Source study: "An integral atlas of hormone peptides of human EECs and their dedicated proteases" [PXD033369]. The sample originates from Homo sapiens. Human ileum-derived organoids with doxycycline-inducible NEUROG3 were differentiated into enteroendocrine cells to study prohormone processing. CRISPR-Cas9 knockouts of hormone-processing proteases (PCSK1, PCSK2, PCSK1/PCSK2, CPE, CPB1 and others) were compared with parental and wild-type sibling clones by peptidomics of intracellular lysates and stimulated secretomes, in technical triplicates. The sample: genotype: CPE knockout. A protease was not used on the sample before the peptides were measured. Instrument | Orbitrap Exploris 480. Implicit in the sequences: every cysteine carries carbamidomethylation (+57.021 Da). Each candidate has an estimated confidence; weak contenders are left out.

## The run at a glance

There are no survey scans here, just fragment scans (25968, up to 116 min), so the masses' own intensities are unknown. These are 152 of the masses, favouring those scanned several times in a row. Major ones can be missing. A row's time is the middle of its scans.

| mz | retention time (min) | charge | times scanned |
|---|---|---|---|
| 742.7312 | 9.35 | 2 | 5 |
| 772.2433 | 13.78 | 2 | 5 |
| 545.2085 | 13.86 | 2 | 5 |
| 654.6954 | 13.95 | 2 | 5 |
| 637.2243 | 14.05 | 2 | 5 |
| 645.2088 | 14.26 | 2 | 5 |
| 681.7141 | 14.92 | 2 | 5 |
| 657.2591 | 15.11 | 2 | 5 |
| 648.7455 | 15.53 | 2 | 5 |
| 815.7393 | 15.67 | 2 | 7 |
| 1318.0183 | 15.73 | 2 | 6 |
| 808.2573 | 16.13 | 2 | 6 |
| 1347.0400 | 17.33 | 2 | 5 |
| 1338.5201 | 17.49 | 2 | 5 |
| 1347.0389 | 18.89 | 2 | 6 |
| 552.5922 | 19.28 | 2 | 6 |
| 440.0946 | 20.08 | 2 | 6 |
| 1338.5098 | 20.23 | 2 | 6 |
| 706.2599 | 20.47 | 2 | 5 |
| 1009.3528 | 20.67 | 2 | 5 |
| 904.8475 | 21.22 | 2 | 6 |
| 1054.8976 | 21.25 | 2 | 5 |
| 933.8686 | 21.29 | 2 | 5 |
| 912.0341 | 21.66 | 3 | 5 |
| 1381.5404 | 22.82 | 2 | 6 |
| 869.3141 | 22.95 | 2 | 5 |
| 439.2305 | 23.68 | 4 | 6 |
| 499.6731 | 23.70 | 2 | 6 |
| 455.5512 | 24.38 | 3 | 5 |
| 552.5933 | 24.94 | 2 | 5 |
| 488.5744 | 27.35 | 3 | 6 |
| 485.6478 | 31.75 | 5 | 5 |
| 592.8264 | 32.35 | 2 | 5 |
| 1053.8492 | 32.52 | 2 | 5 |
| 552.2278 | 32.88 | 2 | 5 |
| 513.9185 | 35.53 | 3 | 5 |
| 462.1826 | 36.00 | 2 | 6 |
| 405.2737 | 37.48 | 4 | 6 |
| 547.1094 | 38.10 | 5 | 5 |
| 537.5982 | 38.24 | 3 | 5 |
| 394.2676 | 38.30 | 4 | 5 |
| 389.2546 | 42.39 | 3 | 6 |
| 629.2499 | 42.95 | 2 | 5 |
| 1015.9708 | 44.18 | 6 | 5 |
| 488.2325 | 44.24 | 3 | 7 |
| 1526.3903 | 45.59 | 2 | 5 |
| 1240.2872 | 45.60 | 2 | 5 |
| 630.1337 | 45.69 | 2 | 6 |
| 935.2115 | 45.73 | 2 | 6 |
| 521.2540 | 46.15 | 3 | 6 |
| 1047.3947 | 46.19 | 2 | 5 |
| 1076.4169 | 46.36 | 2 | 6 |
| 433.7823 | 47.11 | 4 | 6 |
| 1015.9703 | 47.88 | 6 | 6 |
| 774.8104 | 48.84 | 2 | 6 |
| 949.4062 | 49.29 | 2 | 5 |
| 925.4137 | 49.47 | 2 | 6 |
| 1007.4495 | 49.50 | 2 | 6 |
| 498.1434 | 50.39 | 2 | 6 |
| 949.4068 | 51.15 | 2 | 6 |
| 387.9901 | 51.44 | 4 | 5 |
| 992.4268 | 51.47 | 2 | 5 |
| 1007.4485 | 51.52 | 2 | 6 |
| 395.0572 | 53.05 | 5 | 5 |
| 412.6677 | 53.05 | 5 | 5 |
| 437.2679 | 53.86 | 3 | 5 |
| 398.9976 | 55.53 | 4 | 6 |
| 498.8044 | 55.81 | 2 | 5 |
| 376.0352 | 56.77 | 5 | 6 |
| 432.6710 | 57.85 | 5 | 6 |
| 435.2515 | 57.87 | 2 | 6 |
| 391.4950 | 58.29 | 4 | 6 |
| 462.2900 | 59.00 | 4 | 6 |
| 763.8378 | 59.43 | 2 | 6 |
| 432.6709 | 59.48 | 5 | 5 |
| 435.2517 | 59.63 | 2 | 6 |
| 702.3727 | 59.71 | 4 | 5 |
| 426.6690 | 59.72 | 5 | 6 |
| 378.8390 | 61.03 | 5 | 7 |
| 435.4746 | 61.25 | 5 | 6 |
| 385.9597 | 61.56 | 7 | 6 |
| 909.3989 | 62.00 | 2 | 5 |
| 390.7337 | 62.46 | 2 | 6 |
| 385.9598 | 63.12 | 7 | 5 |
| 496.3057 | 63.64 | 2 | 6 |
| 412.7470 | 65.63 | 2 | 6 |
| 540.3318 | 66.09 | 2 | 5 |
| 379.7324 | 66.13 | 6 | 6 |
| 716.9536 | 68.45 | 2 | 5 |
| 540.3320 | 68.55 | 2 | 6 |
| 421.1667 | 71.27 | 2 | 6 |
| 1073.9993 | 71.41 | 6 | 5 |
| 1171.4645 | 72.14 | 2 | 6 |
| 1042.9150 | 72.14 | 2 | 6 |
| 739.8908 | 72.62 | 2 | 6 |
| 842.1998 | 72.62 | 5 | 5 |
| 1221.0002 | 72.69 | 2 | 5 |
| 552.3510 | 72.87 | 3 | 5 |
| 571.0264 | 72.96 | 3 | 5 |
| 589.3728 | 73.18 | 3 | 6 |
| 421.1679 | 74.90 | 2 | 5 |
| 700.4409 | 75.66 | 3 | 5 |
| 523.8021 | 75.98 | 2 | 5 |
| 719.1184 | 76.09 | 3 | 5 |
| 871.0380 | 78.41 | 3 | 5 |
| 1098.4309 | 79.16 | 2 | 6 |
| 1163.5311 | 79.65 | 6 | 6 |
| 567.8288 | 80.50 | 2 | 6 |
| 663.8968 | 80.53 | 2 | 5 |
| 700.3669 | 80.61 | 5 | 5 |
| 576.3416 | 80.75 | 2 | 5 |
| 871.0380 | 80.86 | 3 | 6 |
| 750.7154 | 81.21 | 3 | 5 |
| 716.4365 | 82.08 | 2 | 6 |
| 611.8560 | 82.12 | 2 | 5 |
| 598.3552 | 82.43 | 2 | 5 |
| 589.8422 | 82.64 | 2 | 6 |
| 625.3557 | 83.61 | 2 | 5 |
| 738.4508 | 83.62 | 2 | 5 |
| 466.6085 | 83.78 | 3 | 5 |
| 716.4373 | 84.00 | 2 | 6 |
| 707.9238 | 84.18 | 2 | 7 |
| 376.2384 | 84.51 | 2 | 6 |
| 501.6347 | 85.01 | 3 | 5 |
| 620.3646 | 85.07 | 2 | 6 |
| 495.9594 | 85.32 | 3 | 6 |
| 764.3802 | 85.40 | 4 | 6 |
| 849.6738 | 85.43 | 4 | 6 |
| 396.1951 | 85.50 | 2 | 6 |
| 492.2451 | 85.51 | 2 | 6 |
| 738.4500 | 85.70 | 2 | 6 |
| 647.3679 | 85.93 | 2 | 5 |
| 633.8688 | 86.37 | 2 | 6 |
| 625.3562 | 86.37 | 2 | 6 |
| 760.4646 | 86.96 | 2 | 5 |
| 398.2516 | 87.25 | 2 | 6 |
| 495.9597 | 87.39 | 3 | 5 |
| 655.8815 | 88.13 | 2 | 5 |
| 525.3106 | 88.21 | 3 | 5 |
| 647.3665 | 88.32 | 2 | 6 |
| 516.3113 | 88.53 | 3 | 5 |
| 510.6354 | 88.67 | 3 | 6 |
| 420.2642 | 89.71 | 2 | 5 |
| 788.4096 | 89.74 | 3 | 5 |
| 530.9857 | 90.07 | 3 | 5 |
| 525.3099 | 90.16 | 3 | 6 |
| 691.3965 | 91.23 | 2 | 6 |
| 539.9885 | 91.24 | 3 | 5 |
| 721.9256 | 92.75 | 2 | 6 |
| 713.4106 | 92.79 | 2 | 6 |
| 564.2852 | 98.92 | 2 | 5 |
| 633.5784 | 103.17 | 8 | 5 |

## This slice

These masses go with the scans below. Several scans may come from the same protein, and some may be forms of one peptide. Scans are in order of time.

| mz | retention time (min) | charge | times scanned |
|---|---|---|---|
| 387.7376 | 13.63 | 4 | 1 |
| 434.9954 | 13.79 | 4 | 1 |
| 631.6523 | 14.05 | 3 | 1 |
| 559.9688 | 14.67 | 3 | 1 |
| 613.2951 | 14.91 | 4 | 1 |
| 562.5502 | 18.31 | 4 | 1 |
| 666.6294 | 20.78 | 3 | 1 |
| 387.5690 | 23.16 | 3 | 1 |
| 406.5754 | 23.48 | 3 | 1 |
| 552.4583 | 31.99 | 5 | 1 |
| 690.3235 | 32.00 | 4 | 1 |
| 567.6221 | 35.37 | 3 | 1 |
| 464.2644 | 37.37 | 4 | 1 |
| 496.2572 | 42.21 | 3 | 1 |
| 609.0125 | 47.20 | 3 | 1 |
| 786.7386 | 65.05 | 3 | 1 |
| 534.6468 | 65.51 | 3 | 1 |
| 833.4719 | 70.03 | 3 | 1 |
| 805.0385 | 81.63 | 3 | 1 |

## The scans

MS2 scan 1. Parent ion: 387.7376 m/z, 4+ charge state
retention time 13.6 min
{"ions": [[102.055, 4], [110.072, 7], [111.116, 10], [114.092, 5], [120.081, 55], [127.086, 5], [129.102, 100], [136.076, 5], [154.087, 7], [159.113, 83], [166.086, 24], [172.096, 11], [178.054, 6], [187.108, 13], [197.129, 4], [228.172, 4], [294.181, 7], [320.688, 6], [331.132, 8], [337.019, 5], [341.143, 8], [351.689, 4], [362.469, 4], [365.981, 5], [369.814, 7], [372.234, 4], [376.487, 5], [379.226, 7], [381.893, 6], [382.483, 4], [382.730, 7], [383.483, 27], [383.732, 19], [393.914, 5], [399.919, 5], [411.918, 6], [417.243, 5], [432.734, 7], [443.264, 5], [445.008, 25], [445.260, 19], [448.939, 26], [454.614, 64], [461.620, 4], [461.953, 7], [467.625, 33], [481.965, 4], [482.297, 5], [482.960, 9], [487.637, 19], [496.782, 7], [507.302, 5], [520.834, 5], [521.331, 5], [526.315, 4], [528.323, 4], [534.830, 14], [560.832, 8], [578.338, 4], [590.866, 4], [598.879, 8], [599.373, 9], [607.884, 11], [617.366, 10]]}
Best match: SVKIKKNKDNVKF
Match confidence: almost certain
Other possibilities: none
Source protein: Large ribosomal subunit protein eL38 (RPL38, P63173)
Explained peaks: y1 at 166.086 | y2 at 294.181 | y3²⁺ at 197.129 | y4 at 507.302 | y7²⁺ at 432.734 | y8²⁺ at 496.782 | y9²⁺ at 560.832 | y10²⁺ at 617.366 | y10³⁺ at 411.918 | y11³⁺ at 454.614 | y12³⁺ at 487.637 | y12⁴⁺ at 365.981 | b2 at 187.108 | b9²⁺ at 521.331 | b10²⁺ at 578.338 | b12³⁺ at 461.620 | a2 at 159.113 | p-NH3⁴⁺ at 383.483 | int. VK at 228.172 | imm(F) at 120.081 | p-NH3⁴⁺ 13C at 383.732

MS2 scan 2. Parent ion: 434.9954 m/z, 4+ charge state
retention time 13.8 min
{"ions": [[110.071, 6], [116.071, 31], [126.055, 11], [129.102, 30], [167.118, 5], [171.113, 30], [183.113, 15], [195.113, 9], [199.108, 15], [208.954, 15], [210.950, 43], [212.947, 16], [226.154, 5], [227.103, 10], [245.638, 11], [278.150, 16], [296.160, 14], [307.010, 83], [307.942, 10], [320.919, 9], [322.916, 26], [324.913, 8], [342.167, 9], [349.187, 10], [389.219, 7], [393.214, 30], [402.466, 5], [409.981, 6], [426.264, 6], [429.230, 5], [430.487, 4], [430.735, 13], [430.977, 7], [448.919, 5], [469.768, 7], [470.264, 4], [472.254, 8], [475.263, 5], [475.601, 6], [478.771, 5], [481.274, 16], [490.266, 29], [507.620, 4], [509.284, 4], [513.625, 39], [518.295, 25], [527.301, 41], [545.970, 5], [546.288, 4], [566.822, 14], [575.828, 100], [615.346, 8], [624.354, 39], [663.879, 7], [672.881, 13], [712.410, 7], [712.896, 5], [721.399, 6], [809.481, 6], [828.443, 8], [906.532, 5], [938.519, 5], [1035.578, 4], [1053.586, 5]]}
Best match: TPPPPPPPKKETKPEP
Match confidence: almost certain
Other possibilities: none
Source protein: Stress-induced-phosphoprotein 1 (STIP1, P31948)
Explained peaks: y1 at 116.071 | y3 at 342.167 | y4 at 470.264 | y7 at 828.443 | y8²⁺ at 478.771 | y9 at 1053.586 | y9²⁺ at 527.301 | y10²⁺ at 575.828 | y11²⁺ at 624.354 | y12²⁺ at 672.881 | y12³⁺ at 448.919 | y13²⁺ at 721.399 | y13³⁺ at 481.274 | y14³⁺ at 513.625 | y15³⁺ at 545.970 | b2 at 199.108 | b3 at 296.160 | b4 at 393.214 | b5 at 490.266 | y2-H2O at 227.103 | y8-H2O at 938.519 | y8-H2O²⁺ at 469.768 | y9-H2O at 1035.578 | y9-H2O²⁺ at 518.295 | y10-H2O²⁺ at 566.822 | y11-H2O²⁺ at 615.346 | y12-H2O²⁺ at 663.879 | y13-H2O²⁺ at 712.410 | y13-NH3²⁺ at 712.896 | b3-H2O at 278.150 | b5-H2O at 472.254 | a2 at 171.113 | p-H2O⁴⁺ at 430.487 | p-NH3⁴⁺ at 430.735 | int. PP-CO at 167.118 | int. PP at 195.113 | int. PK at 226.154 | int. PPPP at 389.219

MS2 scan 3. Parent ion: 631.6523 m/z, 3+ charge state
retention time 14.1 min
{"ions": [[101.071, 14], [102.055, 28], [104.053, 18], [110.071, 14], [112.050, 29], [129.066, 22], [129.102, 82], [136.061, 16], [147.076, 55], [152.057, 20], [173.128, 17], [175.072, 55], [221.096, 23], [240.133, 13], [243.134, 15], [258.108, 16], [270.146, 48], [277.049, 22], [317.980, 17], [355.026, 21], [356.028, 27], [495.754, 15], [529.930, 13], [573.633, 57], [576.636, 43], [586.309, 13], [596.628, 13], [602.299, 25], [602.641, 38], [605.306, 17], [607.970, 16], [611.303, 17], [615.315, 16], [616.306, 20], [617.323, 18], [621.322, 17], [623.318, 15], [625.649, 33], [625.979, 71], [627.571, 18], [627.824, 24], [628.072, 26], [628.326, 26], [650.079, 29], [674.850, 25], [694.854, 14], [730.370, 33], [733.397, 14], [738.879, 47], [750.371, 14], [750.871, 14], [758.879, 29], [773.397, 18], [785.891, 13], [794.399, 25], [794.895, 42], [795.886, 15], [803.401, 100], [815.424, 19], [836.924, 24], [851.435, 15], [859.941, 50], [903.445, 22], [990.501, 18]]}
Best match: SSIEQKTEGAEKKQQMA
Match confidence: almost certain
Other possibilities: none
Source protein: 14-3-3 protein zeta/delta (YWHAZ, P63104)
Explained peaks: y2 at 221.096 | y5 at 605.306 | y6 at 733.397 | y9 at 990.501 | y9²⁺ at 495.754 | y12²⁺ at 674.850 | y13²⁺ at 738.879 | y14²⁺ at 803.401 | y15²⁺ at 859.941 | y15³⁺ at 573.633 | y16³⁺ at 602.641 | b2 at 175.072 | b8 at 903.445 | b15²⁺ at 836.924 | y11-NH3²⁺ at 602.299 | y13-NH3²⁺ at 730.370 | y14-H2O²⁺ at 794.399 | y14-NH3²⁺ at 794.895 | y15-NH3²⁺ at 851.435 | b3-H2O at 270.146 | a2 at 147.076 | p-H2O³⁺ at 625.649 | p-NH3³⁺ at 625.979 | int. GA at 129.066 | int. IE at 243.134 | int. EQ at 258.108 | imm(Q) at 101.071 | imm(E) at 102.055 | imm(M) at 104.053

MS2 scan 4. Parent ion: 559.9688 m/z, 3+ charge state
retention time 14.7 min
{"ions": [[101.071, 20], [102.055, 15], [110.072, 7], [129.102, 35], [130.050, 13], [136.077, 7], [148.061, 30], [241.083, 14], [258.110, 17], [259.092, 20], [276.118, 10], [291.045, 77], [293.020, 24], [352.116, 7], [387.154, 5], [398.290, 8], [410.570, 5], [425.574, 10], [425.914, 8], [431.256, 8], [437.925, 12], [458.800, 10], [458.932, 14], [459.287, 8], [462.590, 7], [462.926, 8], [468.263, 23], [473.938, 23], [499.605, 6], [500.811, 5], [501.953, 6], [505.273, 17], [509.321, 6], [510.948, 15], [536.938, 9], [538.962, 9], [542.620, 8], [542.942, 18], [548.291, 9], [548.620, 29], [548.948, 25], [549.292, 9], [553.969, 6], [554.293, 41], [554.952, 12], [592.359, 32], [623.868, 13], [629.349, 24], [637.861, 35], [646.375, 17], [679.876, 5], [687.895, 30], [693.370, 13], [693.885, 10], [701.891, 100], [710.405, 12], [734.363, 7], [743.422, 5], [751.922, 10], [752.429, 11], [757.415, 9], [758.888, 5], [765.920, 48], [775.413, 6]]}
Best match: KLRPPPARTPCQQE
Match confidence: almost certain
Other possibilities: none
Source protein: Insulin-like growth factor-binding protein 2 (IGFBP2, P18065)
Explained peaks: y1 at 148.061 | y2 at 276.118 | b3 at 398.290 | b8²⁺ at 458.800 | b9²⁺ at 509.321 | b11²⁺ at 637.861 | b12²⁺ at 701.891 | b13²⁺ at 765.920 | y1-H2O at 130.050 | y2-H2O at 258.110 | y2-NH3 at 259.092 | y3-NH3 at 387.154 | b9-NH3²⁺ at 500.811 | b11-NH3²⁺ at 629.349 | b12-NH3²⁺ at 693.370 | b13-NH3²⁺ at 757.415 | p-H2O³⁺ at 553.969 | p-NH3³⁺ at 554.293 | imm(Q) at 101.071 | imm(E) at 102.055

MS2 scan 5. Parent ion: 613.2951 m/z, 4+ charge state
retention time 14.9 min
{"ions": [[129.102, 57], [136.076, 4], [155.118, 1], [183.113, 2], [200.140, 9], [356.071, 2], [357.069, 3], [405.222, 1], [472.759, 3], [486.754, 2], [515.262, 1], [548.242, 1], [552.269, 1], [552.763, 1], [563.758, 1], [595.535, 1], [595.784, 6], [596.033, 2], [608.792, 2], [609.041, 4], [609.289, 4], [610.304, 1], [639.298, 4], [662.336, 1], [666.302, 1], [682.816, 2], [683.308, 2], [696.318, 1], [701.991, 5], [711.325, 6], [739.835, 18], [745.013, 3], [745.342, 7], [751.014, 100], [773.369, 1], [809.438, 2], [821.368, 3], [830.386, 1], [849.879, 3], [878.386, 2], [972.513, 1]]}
Best match: AKPRNQGGYGGSSSSSSYGSGRRF
Match confidence: highly likely
Other possibilities: none
Source protein: Heterogeneous nuclear ribonucleoprotein A1 (HNRNPA1, P09651) (or a close relative)
Explained peaks: y10²⁺ at 552.269 | y11²⁺ at 595.784 | y12²⁺ at 639.298 | y13²⁺ at 682.816 | y14²⁺ at 711.325 | y15²⁺ at 739.835 | y16²⁺ at 821.368 | y17²⁺ at 849.879 | y18²⁺ at 878.386 | y22³⁺ at 751.014 | y23⁴⁺ at 595.535 | b2 at 200.140 | b8 at 809.438 | b8²⁺ at 405.222 | b9 at 972.513 | b9²⁺ at 486.754 | b10²⁺ at 515.262 | y6-NH3 at 662.336 | b2-NH3 at 183.113 | p-H2O⁴⁺ at 608.792 | p-NH3⁴⁺ at 609.041 | int. PRNQGG at 610.304 | imm(Y) at 136.076 | p-NH3⁴⁺ 13C at 609.289

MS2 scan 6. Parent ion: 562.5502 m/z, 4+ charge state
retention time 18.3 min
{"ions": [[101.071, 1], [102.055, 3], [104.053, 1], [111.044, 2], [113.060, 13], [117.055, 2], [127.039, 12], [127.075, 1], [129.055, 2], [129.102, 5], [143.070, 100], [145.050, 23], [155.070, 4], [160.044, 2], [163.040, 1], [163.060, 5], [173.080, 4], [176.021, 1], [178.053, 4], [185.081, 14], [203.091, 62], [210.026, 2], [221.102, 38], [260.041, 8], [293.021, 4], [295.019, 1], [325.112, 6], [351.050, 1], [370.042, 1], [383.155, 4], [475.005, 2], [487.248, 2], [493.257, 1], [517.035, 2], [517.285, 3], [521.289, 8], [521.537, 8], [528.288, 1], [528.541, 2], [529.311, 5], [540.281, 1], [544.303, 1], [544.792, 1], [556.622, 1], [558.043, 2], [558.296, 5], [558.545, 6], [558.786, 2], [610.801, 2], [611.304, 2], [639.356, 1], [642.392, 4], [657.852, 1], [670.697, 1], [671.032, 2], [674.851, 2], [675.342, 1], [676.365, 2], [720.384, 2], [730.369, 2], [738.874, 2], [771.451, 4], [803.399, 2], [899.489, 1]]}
Relative to scan 3, this peptide measures about 354.24 Da heavier. Shared peaks include scan 3's y12²⁺, y13²⁺ and y14²⁺. Shifted by that mass: that scan's b2 to 529.311 (b5 here).
Best match: RVVSSIEQKTEGAEKKQQMA
Match confidence: highly likely
Other possibilities: none
Source protein: 14-3-3 protein zeta/delta (YWHAZ, P63104)
Explained peaks: y11²⁺ at 610.801 | y12²⁺ at 674.851 | y13²⁺ at 738.874 | y14²⁺ at 803.399 | b5 at 529.311 | b6 at 642.392 | b7 at 771.451 | b8 at 899.489 | b12²⁺ at 657.852 | b18³⁺ at 676.365 | y9-NH3²⁺ at 487.248 | y13-NH3²⁺ at 730.369 | p-H2O⁴⁺ at 558.043 | p-NH3⁴⁺ at 558.296 | imm(Q) at 101.071 | imm(E) at 102.055 | imm(M) at 104.053 | p-NH3⁴⁺ 13C at 558.545 | y11²⁺ 13C at 611.304

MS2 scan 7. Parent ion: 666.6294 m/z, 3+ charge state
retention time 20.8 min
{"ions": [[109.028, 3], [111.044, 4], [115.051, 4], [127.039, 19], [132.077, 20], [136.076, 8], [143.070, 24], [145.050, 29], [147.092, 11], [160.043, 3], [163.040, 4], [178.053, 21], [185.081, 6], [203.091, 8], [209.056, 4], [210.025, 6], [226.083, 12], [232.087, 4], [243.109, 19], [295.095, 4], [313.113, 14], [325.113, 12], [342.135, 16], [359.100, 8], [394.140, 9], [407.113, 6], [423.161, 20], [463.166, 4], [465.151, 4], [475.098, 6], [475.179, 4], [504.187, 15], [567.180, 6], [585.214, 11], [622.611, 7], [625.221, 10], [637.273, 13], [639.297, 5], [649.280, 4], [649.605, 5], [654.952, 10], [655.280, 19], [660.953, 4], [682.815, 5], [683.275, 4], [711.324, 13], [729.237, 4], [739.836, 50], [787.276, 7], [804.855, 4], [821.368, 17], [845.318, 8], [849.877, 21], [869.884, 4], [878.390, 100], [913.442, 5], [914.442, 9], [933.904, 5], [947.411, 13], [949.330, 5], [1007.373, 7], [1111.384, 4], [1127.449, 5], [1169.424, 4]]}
Compared with scan 5, this peptide measures about 452.28 Da lighter. Shared peaks include that scan's y12²⁺, y13²⁺, y14²⁺, y15²⁺, y16²⁺, y17²⁺ and y18²⁺.
Best match: NQGGYGGSSSSSSYGSGRRF
Match confidence: highly likely
Other possibilities: none
Source protein: Heterogeneous nuclear ribonucleoprotein A1 (HNRNPA1, P09651) (or a close relative)
Explained peaks: y12²⁺ at 639.297 | y13²⁺ at 682.815 | y14²⁺ at 711.324 | y15²⁺ at 739.836 | y16²⁺ at 821.368 | y17²⁺ at 849.877 | y18²⁺ at 878.390 | b2 at 243.109 | y18-NH3²⁺ at 869.884 | y19-NH3²⁺ at 933.904 | b2-NH3 at 226.083 | p-NH3³⁺ at 660.953 | imm(Y) at 136.076

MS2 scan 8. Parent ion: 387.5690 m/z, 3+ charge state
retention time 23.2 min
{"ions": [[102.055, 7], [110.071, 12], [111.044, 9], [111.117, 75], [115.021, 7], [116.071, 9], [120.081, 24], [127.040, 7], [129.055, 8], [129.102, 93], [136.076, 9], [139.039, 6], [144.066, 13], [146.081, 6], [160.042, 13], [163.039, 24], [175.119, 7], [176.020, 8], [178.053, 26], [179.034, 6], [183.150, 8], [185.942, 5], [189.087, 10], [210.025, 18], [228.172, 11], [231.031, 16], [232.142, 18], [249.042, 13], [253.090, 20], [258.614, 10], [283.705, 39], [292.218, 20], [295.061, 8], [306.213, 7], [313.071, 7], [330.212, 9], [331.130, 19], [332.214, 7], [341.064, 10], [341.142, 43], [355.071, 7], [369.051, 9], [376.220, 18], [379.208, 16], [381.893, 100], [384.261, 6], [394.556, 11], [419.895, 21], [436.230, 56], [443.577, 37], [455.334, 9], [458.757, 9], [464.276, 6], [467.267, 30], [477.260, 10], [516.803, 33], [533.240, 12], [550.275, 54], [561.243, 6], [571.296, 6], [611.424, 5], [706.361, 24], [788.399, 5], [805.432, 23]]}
Best match: KVKVGVNGFGR
Match confidence: almost certain
Other possibilities: none
Source protein: Glyceraldehyde-3-phosphate dehydrogenase (GAPDH, P04406)
Explained peaks: y1 at 175.119 | y2 at 232.142 | y3 at 379.208 | y4 at 436.230 | y5 at 550.275 | y7 at 706.361 | y8 at 805.432 | y9²⁺ at 467.267 | y10²⁺ at 516.803 | b2 at 228.172 | b4 at 455.334 | b6 at 611.424 | b6²⁺ at 306.213 | y5-NH3 at 533.240 | y8-NH3 at 788.399 | y9-NH3²⁺ at 458.757 | p-NH3³⁺ at 381.893 | int. VKVG at 384.261 | imm(F) at 120.081

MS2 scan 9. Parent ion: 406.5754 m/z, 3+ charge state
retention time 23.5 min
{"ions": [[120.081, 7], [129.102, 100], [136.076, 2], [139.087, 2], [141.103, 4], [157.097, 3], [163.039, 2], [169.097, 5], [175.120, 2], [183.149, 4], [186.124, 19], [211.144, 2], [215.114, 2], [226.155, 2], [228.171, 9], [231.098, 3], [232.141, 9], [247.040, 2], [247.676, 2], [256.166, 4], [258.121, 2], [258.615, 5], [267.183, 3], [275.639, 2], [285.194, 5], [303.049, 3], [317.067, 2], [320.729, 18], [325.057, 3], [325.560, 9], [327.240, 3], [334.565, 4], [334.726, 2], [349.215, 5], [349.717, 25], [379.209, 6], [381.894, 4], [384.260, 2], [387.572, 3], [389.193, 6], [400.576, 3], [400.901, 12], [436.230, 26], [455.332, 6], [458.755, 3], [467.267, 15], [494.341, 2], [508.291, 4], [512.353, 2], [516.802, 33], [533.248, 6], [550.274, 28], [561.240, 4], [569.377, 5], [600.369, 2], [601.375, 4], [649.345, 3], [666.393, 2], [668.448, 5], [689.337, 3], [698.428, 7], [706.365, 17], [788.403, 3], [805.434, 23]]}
Relative to scan 8, this peptide measures about 57.02 Da heavier. Recurring here: that scan's y2, y3, y4, y5, y7, y8, y9²⁺ and y10²⁺. Moved by the same mass, divided by the ion's charge: that scan's b2 to 285.194 (b3 here), b4 to 512.353 (b5 here), b6 to 668.448 (b7 here), b6²⁺ to 334.726 (b7²⁺ here).
Best match: GKVKVGVNGFGR
Match confidence: almost certain
Other possibilities: none
Source protein: Glyceraldehyde-3-phosphate dehydrogenase (GAPDH, P04406)
Explained peaks: y1 at 175.120 | y2 at 232.141 | y3 at 379.209 | y4 at 436.230 | y5 at 550.274 | y5²⁺ at 275.639 | y6 at 649.345 | y7 at 706.365 | y8 at 805.434 | y9²⁺ at 467.267 | y10²⁺ at 516.802 | b2 at 186.124 | b3 at 285.194 | b5 at 512.353 | b6 at 569.377 | b7 at 668.448 | b7²⁺ at 334.726 | y2-NH3 at 215.114 | y5-NH3 at 533.248 | y7-NH3 at 689.337 | y8-NH3 at 788.403 | y9-NH3²⁺ at 458.755 | y10-NH3²⁺ at 508.291 | b2-NH3 at 169.097 | b3-H2O at 267.183 | b5-H2O at 494.341 | b5-H2O²⁺ at 247.676 | p-H2O³⁺ at 400.576 | p-NH3³⁺ at 400.901 | int. VG-CO at 129.102 | int. VG at 157.097 | int. KV at 228.171 | int. VGV at 256.166 | int. VKV at 327.240 | int. VKVG at 384.260 | int. KVKV at 455.332 | imm(F) at 120.081

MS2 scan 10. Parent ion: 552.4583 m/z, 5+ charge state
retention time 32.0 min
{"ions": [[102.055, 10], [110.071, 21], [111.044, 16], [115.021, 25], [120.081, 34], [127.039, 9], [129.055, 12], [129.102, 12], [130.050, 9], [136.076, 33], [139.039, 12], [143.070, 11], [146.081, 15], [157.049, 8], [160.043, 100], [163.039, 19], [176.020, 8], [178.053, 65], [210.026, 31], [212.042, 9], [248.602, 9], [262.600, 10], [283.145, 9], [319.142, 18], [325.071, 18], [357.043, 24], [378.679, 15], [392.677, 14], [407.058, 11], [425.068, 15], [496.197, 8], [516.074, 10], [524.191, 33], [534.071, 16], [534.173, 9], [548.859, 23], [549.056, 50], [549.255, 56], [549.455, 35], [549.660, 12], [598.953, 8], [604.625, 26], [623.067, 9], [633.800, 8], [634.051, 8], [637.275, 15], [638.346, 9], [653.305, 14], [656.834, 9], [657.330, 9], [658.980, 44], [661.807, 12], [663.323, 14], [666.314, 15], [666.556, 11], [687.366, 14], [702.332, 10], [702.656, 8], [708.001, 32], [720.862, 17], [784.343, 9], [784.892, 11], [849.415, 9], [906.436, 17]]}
Best match: PECHLFYNEQQEARGVHTQRMQ
Match confidence: highly likely
Other possibilities: none
Source protein: Insulin-like growth factor-binding protein 2 (IGFBP2, P18065)
Explained peaks: y5 at 663.323 | y11²⁺ at 656.834 | y12²⁺ at 720.862 | y13²⁺ at 784.892 | y14²⁺ at 849.415 | y15²⁺ at 906.436 | y15³⁺ at 604.625 | y16³⁺ at 658.980 | y17³⁺ at 708.001 | b4 at 524.191 | b4²⁺ at 262.600 | b5 at 637.275 | b5²⁺ at 319.142 | b6 at 784.343 | b6²⁺ at 392.677 | y1-NH3 at 130.050 | a4 at 496.197 | p-H2O⁵⁺ at 548.859 | p-NH3⁵⁺ at 549.056 | imm(E) at 102.055 | imm(H) at 110.071 | imm(F) at 120.081 | imm(Y) at 136.076 | p-NH3⁵⁺ 13C at 549.255 | p-NH3⁵⁺ 13C2 at 549.455 | p-NH3⁵⁺ 13C3 at 549.660 | y11²⁺ 13C at 657.330

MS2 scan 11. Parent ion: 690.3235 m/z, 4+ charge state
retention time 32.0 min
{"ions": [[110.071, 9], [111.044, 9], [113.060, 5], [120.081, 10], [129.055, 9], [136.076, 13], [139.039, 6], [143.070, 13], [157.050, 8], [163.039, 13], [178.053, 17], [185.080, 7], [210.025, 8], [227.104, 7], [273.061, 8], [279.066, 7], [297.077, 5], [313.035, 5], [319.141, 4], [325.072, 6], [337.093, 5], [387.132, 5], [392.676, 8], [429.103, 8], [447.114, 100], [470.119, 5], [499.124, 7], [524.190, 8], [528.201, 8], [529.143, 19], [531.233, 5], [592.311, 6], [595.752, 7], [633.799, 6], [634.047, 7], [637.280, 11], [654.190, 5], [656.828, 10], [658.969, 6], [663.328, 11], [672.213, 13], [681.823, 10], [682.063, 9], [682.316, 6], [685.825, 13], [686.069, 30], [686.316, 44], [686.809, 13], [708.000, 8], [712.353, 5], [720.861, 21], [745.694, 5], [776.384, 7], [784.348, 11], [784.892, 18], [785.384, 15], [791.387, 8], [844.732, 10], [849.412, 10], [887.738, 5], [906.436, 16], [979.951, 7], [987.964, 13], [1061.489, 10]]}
The same neutral mass as scan 10, at another charge and at about the same time. Shared peaks include scan 10's y5, y11²⁺, y12²⁺, y13²⁺, y14²⁺, y15²⁺, y16³⁺ and y17³⁺.
Best match: PECHLFYNEQQEARGVHTQRMQ
Match confidence: almost certain
Other possibilities: none
Source protein: Insulin-like growth factor-binding protein 2 (IGFBP2, P18065)
Explained peaks: y5 at 663.328 | y10²⁺ at 592.311 | y11²⁺ at 656.828 | y12²⁺ at 720.861 | y13²⁺ at 784.892 | y14²⁺ at 849.412 | y15²⁺ at 906.436 | y16²⁺ at 987.964 | y16³⁺ at 658.969 | y17²⁺ at 1061.489 | y17³⁺ at 708.000 | y18³⁺ at 745.694 | y19³⁺ at 791.387 | y20³⁺ at 844.732 | y20⁴⁺ at 633.799 | y21³⁺ at 887.738 | b2 at 227.104 | b3 at 387.132 | b4 at 524.190 | b5 at 637.280 | b5²⁺ at 319.141 | b6 at 784.348 | b6²⁺ at 392.676 | b8²⁺ at 531.233 | b9²⁺ at 595.752 | b16²⁺ at 979.951 | y12-NH3²⁺ at 712.353 | y13-NH3²⁺ at 776.384 | p-H2O⁴⁺ at 685.825 | p-NH3⁴⁺ at 686.069 | imm(H) at 110.071 | imm(F) at 120.081 | imm(Y) at 136.076 | y20⁴⁺ 13C at 634.047 | p-NH3⁴⁺ 13C at 686.316

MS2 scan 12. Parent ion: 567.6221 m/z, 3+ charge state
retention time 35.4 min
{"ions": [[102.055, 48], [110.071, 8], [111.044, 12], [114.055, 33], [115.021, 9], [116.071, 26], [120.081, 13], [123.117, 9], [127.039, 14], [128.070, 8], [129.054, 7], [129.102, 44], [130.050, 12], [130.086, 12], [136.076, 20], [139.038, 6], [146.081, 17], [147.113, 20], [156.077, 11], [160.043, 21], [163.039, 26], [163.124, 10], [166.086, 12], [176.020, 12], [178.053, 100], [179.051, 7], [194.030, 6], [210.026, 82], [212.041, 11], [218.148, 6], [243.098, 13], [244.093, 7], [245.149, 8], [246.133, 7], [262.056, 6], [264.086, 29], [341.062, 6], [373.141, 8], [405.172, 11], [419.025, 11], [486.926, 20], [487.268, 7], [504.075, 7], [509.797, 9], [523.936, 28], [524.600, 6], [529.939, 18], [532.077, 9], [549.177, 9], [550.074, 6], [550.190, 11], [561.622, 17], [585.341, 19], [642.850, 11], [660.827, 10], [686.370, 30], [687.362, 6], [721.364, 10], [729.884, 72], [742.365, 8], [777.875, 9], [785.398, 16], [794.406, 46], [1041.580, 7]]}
Best match: (ac)-AESSDKLYRVEYAK
Match confidence: almost certain
Other possibilities: none
Source protein: Poly [ADP-ribose] polymerase 1 (PARP1, P09874)
Explained peaks: y1 at 147.113 | y2 at 218.148 | y8 at 1041.580 | y9²⁺ at 585.341 | y10²⁺ at 642.850 | y11²⁺ at 686.370 | y12²⁺ at 729.884 | y12³⁺ at 486.926 | y13²⁺ at 794.406 | y13³⁺ at 529.939 | b1 at 114.055 | b2 at 243.098 | b11²⁺ at 660.827 | b12²⁺ at 742.365 | b13²⁺ at 777.875 | y1-H2O at 129.102 | y1-NH3 at 130.086 | y12-NH3²⁺ at 721.364 | y13-H2O²⁺ at 785.398 | p-H2O³⁺ at 561.622 | imm(E) at 102.055 | imm(Y) at 136.076

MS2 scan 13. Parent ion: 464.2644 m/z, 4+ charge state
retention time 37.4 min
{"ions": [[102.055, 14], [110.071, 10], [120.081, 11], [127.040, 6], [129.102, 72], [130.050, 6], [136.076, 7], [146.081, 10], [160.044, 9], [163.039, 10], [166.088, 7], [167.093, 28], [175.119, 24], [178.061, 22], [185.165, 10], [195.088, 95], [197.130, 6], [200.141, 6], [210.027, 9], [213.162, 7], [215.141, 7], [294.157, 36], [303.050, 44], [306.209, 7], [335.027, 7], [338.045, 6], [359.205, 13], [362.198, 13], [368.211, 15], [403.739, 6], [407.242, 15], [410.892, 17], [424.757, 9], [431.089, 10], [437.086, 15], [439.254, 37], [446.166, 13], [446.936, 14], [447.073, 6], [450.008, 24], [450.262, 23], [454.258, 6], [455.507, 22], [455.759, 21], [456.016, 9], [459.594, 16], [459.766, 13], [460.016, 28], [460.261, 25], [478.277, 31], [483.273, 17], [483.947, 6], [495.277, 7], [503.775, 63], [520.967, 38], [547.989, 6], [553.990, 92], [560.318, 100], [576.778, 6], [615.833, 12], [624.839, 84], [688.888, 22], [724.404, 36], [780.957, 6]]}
Best match: GHVLAKELEAFREAKR
Match confidence: almost certain
Other possibilities: none
Source protein: Insulin-like growth factor 2 (IGF2, P01344)
Explained peaks: y1 at 175.119 | y6²⁺ at 403.739 | y7²⁺ at 439.254 | y8²⁺ at 503.775 | y9²⁺ at 560.318 | y10²⁺ at 624.839 | y11²⁺ at 688.888 | y11³⁺ at 459.594 | y12²⁺ at 724.404 | y12³⁺ at 483.273 | y13³⁺ at 520.967 | y14³⁺ at 553.990 | y15⁴⁺ at 450.008 | b2 at 195.088 | b3 at 294.157 | b4 at 407.242 | b5 at 478.277 | b7²⁺ at 368.211 | b8²⁺ at 424.757 | y10-H2O²⁺ at 615.833 | b7-H2O²⁺ at 359.205 | a2 at 167.093 | p-H2O⁴⁺ at 459.766 | int. VL-CO at 185.165 | int. AK at 200.141 | int. VL at 213.162 | imm(E) at 102.055 | imm(H) at 110.071 | imm(F) at 120.081 | y15⁴⁺ 13C at 450.262 | p-H2O⁴⁺ 13C at 460.016

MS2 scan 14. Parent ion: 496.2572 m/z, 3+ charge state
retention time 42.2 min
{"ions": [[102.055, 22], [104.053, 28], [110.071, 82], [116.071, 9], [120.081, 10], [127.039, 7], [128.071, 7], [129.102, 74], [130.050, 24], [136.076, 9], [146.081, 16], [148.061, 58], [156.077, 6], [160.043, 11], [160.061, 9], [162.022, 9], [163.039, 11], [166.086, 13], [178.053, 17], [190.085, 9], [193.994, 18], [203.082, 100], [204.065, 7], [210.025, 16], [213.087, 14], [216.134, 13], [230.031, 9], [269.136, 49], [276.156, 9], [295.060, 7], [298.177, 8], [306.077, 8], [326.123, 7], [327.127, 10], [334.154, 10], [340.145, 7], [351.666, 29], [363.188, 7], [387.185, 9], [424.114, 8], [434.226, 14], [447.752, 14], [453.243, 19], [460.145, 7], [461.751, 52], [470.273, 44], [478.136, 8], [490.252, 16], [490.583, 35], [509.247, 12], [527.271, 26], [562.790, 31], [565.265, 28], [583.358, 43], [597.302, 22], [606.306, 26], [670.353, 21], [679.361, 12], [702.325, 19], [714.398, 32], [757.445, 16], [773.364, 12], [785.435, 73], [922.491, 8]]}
Best match: RVVDLMAHMASKE
Match confidence: almost certain
Other possibilities: none
Source protein: Glyceraldehyde-3-phosphate dehydrogenase (GAPDH, P04406)
Explained peaks: y1 at 148.061 | y2 at 276.156 | y3 at 363.188 | y4 at 434.226 | y5 at 565.265 | y6 at 702.325 | y6²⁺ at 351.666 | y7 at 773.364 | y7²⁺ at 387.185 | y9²⁺ at 509.247 | b4 at 470.273 | b5 at 583.358 | b6 at 714.398 | b7 at 785.435 | b8 at 922.491 | b8²⁺ at 461.751 | b9²⁺ at 527.271 | b10²⁺ at 562.790 | b11²⁺ at 606.306 | b12²⁺ at 670.353 | y1-H2O at 130.050 | b2-NH3²⁺ at 120.081 | b4-NH3 at 453.243 | b11-H2O²⁺ at 597.302 | a7 at 757.445 | p-H2O³⁺ at 490.252 | p-NH3³⁺ at 490.583 | int. SK at 216.134 | int. MAH at 340.145 | imm(E) at 102.055 | imm(M) at 104.053 | imm(H) at 110.071

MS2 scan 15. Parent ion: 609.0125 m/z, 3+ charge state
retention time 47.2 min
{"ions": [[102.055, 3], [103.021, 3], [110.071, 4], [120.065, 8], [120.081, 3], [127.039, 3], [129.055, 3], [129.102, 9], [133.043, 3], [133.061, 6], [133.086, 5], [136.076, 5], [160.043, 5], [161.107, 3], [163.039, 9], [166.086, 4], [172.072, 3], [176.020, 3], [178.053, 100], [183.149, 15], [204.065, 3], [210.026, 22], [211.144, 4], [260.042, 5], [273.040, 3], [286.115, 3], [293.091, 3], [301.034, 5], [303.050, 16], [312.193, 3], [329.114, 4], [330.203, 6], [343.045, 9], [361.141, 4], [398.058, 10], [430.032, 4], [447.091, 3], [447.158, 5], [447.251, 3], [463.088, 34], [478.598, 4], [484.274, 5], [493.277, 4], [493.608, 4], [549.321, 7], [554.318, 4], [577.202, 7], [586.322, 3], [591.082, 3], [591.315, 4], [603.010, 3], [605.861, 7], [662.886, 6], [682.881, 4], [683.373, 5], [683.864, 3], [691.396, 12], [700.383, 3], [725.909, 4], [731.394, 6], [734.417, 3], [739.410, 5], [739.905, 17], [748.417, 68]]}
Best match: GTVKAENGKLVINGNPIT
Match confidence: highly likely
Other possibilities: none
Source protein: Glyceraldehyde-3-phosphate dehydrogenase (GAPDH, P04406)
Explained peaks: y1 at 120.065 | y3 at 330.203 | b6 at 586.322 | b11²⁺ at 549.321 | b12²⁺ at 605.861 | b13²⁺ at 662.886 | b14²⁺ at 691.396 | b15²⁺ at 748.417 | y1-H2O at 102.055 | y3-H2O at 312.193 | b14-NH3²⁺ at 682.881 | b15-H2O²⁺ at 739.410 | b15-NH3²⁺ at 739.905 | p-H2O³⁺ at 603.010 | int. NGN at 286.115

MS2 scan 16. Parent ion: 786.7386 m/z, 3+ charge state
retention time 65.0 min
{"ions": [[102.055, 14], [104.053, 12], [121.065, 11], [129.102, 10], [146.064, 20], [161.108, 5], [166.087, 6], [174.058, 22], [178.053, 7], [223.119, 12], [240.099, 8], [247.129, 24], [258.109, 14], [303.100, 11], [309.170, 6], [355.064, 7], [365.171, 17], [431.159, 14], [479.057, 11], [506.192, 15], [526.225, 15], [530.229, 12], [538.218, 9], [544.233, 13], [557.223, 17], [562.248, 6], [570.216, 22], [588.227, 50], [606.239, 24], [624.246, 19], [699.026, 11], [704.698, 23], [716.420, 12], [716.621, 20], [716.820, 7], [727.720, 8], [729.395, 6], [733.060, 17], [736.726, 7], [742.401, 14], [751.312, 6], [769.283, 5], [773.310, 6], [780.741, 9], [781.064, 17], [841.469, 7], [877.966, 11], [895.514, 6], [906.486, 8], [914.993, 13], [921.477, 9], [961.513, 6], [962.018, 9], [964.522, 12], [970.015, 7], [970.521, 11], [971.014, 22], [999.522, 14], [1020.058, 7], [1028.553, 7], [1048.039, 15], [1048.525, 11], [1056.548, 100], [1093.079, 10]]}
Best match: (ac)-MEQVNELKEKGNKALSVGNID
Match confidence: almost certain
Other possibilities: none
Source protein: Stress-induced-phosphoprotein 1 (STIP1, P31948)
Explained peaks: y2 at 247.129 | y17²⁺ at 914.993 | y18²⁺ at 964.522 | y19²⁺ at 1028.553 | y20²⁺ at 1093.079 | b1 at 174.058 | b2 at 303.100 | b3 at 431.159 | b4 at 530.229 | b6 at 773.310 | b15²⁺ at 877.966 | b16²⁺ at 921.477 | b17²⁺ at 971.014 | b18²⁺ at 999.522 | b19²⁺ at 1056.548 | y17-NH3²⁺ at 906.486 | y19-NH3²⁺ at 1020.058 | b17-H2O²⁺ at 962.018 | b19-NH3²⁺ at 1048.039 | a1 at 146.064 | p-H2O³⁺ at 780.741 | p-NH3³⁺ at 781.064 | int. EQ-H2O at 240.099 | int. EQ at 258.109 | imm(E) at 102.055 | imm(M) at 104.053

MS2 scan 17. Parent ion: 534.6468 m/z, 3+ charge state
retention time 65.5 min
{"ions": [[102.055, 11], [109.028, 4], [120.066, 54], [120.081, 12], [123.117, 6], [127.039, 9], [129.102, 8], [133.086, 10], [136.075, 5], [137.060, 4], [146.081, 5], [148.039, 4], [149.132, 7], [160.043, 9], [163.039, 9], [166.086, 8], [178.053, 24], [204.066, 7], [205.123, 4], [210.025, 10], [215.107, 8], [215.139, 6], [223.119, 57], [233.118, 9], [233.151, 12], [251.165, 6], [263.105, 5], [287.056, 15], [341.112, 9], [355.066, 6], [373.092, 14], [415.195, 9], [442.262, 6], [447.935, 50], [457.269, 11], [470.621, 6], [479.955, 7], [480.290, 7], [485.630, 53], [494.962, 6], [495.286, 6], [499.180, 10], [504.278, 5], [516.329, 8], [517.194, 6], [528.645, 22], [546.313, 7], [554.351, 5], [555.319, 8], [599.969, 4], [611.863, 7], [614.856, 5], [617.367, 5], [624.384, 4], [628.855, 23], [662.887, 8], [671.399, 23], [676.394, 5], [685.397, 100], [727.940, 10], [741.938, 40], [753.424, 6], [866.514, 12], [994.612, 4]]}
Best match: PRKIEEIKDFLLT
Match confidence: almost certain
Other possibilities: none
Source protein: Large ribosomal subunit protein eL38 (RPL38, P63173)
Explained peaks: y1 at 120.066 | y2 at 233.151 | b5 at 624.384 | b6 at 753.424 | b7 at 866.514 | b8 at 994.612 | b9²⁺ at 555.319 | b10²⁺ at 628.855 | b11²⁺ at 685.397 | b12²⁺ at 741.938 | y1-H2O at 102.055 | y2-H2O at 215.139 | b9-H2O²⁺ at 546.313 | b11-H2O²⁺ at 676.394 | p-H2O³⁺ at 528.645 | imm(F) at 120.081

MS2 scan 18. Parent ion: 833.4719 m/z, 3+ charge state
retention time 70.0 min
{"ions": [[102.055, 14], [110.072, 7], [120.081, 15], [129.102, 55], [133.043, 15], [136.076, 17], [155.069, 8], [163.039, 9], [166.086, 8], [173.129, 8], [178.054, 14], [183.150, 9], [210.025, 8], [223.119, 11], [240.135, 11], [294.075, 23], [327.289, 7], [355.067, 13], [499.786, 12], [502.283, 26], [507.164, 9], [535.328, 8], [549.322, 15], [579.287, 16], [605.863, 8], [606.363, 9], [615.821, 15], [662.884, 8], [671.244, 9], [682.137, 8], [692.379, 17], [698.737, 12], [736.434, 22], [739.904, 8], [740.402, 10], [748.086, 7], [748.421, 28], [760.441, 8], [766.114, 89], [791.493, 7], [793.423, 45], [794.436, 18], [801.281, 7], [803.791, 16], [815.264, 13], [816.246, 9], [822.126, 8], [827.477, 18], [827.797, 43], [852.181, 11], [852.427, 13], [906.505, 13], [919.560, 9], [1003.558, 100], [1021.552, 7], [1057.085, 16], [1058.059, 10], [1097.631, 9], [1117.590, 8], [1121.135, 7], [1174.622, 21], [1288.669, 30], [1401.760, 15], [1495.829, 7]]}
Relative to scan 15, this peptide measures about 673.38 Da heavier. Recurring here: that scan's b11²⁺, b12²⁺, b13²⁺ and b15²⁺. Moved by the same mass: scan 15's y3 to 1003.558 (y8 here).
Best match: GTVKAENGKLVINGNPITIFQER
Match confidence: highly likely
Other possibilities: none
Source protein: Glyceraldehyde-3-phosphate dehydrogenase (GAPDH, P04406)
Explained peaks: y4 at 579.287 | y5 at 692.379 | y6 at 793.423 | y7 at 906.505 | y8 at 1003.558 | y8²⁺ at 502.283 | y9 at 1117.590 | y10 at 1174.622 | y11 at 1288.669 | y12 at 1401.760 | y18²⁺ at 1021.552 | y19²⁺ at 1057.085 | y20²⁺ at 1121.135 | b10²⁺ at 499.786 | b11 at 1097.631 | b11²⁺ at 549.322 | b12²⁺ at 605.863 | b13²⁺ at 662.884 | b15 at 1495.829 | b15²⁺ at 748.421 | b3-H2O at 240.135 | b15-NH3²⁺ at 739.904 | p-NH3³⁺ at 827.797 | imm(E) at 102.055 | imm(F) at 120.081 | b12²⁺ 13C at 606.363 | b15-NH3²⁺ 13C at 740.402

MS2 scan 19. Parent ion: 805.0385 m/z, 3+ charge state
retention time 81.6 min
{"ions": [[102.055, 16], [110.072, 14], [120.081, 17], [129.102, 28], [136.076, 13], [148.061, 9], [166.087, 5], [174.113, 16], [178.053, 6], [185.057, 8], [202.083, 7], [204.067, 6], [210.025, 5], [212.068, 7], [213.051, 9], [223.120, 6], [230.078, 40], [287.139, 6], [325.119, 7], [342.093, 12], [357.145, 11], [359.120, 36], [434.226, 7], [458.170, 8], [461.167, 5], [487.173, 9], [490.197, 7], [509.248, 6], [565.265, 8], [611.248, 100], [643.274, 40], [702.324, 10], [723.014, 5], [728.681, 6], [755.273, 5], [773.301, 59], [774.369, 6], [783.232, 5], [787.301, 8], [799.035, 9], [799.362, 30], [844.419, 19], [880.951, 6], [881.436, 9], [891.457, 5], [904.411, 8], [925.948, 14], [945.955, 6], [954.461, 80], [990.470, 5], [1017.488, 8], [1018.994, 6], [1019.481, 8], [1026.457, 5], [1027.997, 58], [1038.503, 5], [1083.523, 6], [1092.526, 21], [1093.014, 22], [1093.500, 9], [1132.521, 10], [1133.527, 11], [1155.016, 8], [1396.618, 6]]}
Compared with scan 14, this peptide measures about 926.34 Da heavier. The peaks in common include that scan's y1, y4, y5, y6 and y9²⁺. Moved by the same mass, divided by the ion's charge: scan 14's b4 to 1396.618 (b12 here), b12²⁺ to 1133.527 (b20²⁺ here).
Best match: DNEFGYSNRVVDLMAHMASKE
Match confidence: almost certain
Other possibilities: none
Source protein: Glyceraldehyde-3-phosphate dehydrogenase (GAPDH, P04406)
Explained peaks: y1 at 148.061 | y4 at 434.226 | y5 at 565.265 | y6 at 702.324 | y8 at 904.411 | y9 at 1017.488 | y9²⁺ at 509.248 | y10 at 1132.521 | y15²⁺ at 844.419 | y16²⁺ at 925.948 | y17²⁺ at 954.461 | y18²⁺ at 1027.997 | y19²⁺ at 1092.526 | y19³⁺ at 728.681 | b2 at 230.078 | b3 at 359.120 | b12 at 1396.618 | b20²⁺ at 1133.527 | y17-NH3²⁺ at 945.955 | y18-H2O²⁺ at 1018.994 | y18-NH3²⁺ at 1019.481 | b2-H2O at 212.068 | b2-NH3 at 213.051 | b3-NH3 at 342.093 | a2 at 202.083 | p-H2O³⁺ at 799.035 | p-NH3³⁺ at 799.362 | imm(E) at 102.055 | imm(H) at 110.072 | imm(F) at 120.081 | imm(Y) at 136.076

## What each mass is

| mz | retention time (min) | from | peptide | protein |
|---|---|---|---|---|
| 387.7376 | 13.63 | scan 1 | SVKIKKNKDNVKF | RPL38 |
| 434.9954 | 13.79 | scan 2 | TPPPPPPPKKETKPEP | STIP1 |
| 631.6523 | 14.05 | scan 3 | SSIEQKTEGAEKKQQMA | YWHAZ |
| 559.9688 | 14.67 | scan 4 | KLRPPPARTPCQQE | IGFBP2 |
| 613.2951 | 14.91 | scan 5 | AKPRNQGGYGGSSSSSSYGSGRRF | HNRNPA1 (or a close relative) |
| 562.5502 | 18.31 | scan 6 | RVVSSIEQKTEGAEKKQQMA | YWHAZ |
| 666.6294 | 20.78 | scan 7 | NQGGYGGSSSSSSYGSGRRF | HNRNPA1 (or a close relative) |
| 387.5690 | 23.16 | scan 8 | KVKVGVNGFGR | GAPDH |
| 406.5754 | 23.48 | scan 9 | GKVKVGVNGFGR | GAPDH |
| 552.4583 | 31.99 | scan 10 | PECHLFYNEQQEARGVHTQRMQ | IGFBP2 |
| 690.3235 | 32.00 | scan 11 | PECHLFYNEQQEARGVHTQRMQ | IGFBP2 |
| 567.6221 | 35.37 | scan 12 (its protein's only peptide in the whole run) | (ac)-AESSDKLYRVEYAK | PARP1 (rests on one peptide) |
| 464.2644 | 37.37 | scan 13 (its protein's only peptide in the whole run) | GHVLAKELEAFREAKR | IGF2 (rests on one peptide) |
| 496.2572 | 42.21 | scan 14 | RVVDLMAHMASKE | GAPDH |
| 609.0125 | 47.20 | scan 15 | GTVKAENGKLVINGNPIT | GAPDH |
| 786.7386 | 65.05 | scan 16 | (ac)-MEQVNELKEKGNKALSVGNID | STIP1 |
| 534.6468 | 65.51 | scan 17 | PRKIEEIKDFLLT | RPL38 |
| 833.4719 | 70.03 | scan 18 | GTVKAENGKLVINGNPITIFQER | GAPDH |
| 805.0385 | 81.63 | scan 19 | DNEFGYSNRVVDLMAHMASKE | GAPDH |

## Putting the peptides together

- Scans 1 and 17: 2 peptides of Large ribosomal subunit protein eL38 (RPL38, P63173). These scans cover residues 2-14 and 22-34 of its 70 residues.
- Scans 2 and 16: 2 peptides of Stress-induced-phosphoprotein 1 (STIP1, P31948). These scans cover residues 1-21 and 198-213 of its 543 residues.
- Scans 3 and 6: 2 peptides of 14-3-3 protein zeta/delta (YWHAZ, P63104). These scans cover residues 60-79 of its 245 residues.
- Scans 4, 10 and 11: 2 peptides of Insulin-like growth factor-binding protein 2 (IGFBP2, P18065). These scans cover residues 217-230 and 304-325 of its 325 residues.
- Scans 5 and 7: 2 peptides of Heterogeneous nuclear ribonucleoprotein A1 (HNRNPA1, P09651). These scans cover residues 349-372 of its 372 residues. Each could also come from a close relative.
- Scans 8, 9, 14, 15, 18 and 19: 6 peptides of Glyceraldehyde-3-phosphate dehydrogenase (GAPDH, P04406). These scans cover residues 2-13, 58-80 and 315-335 of its 335 residues.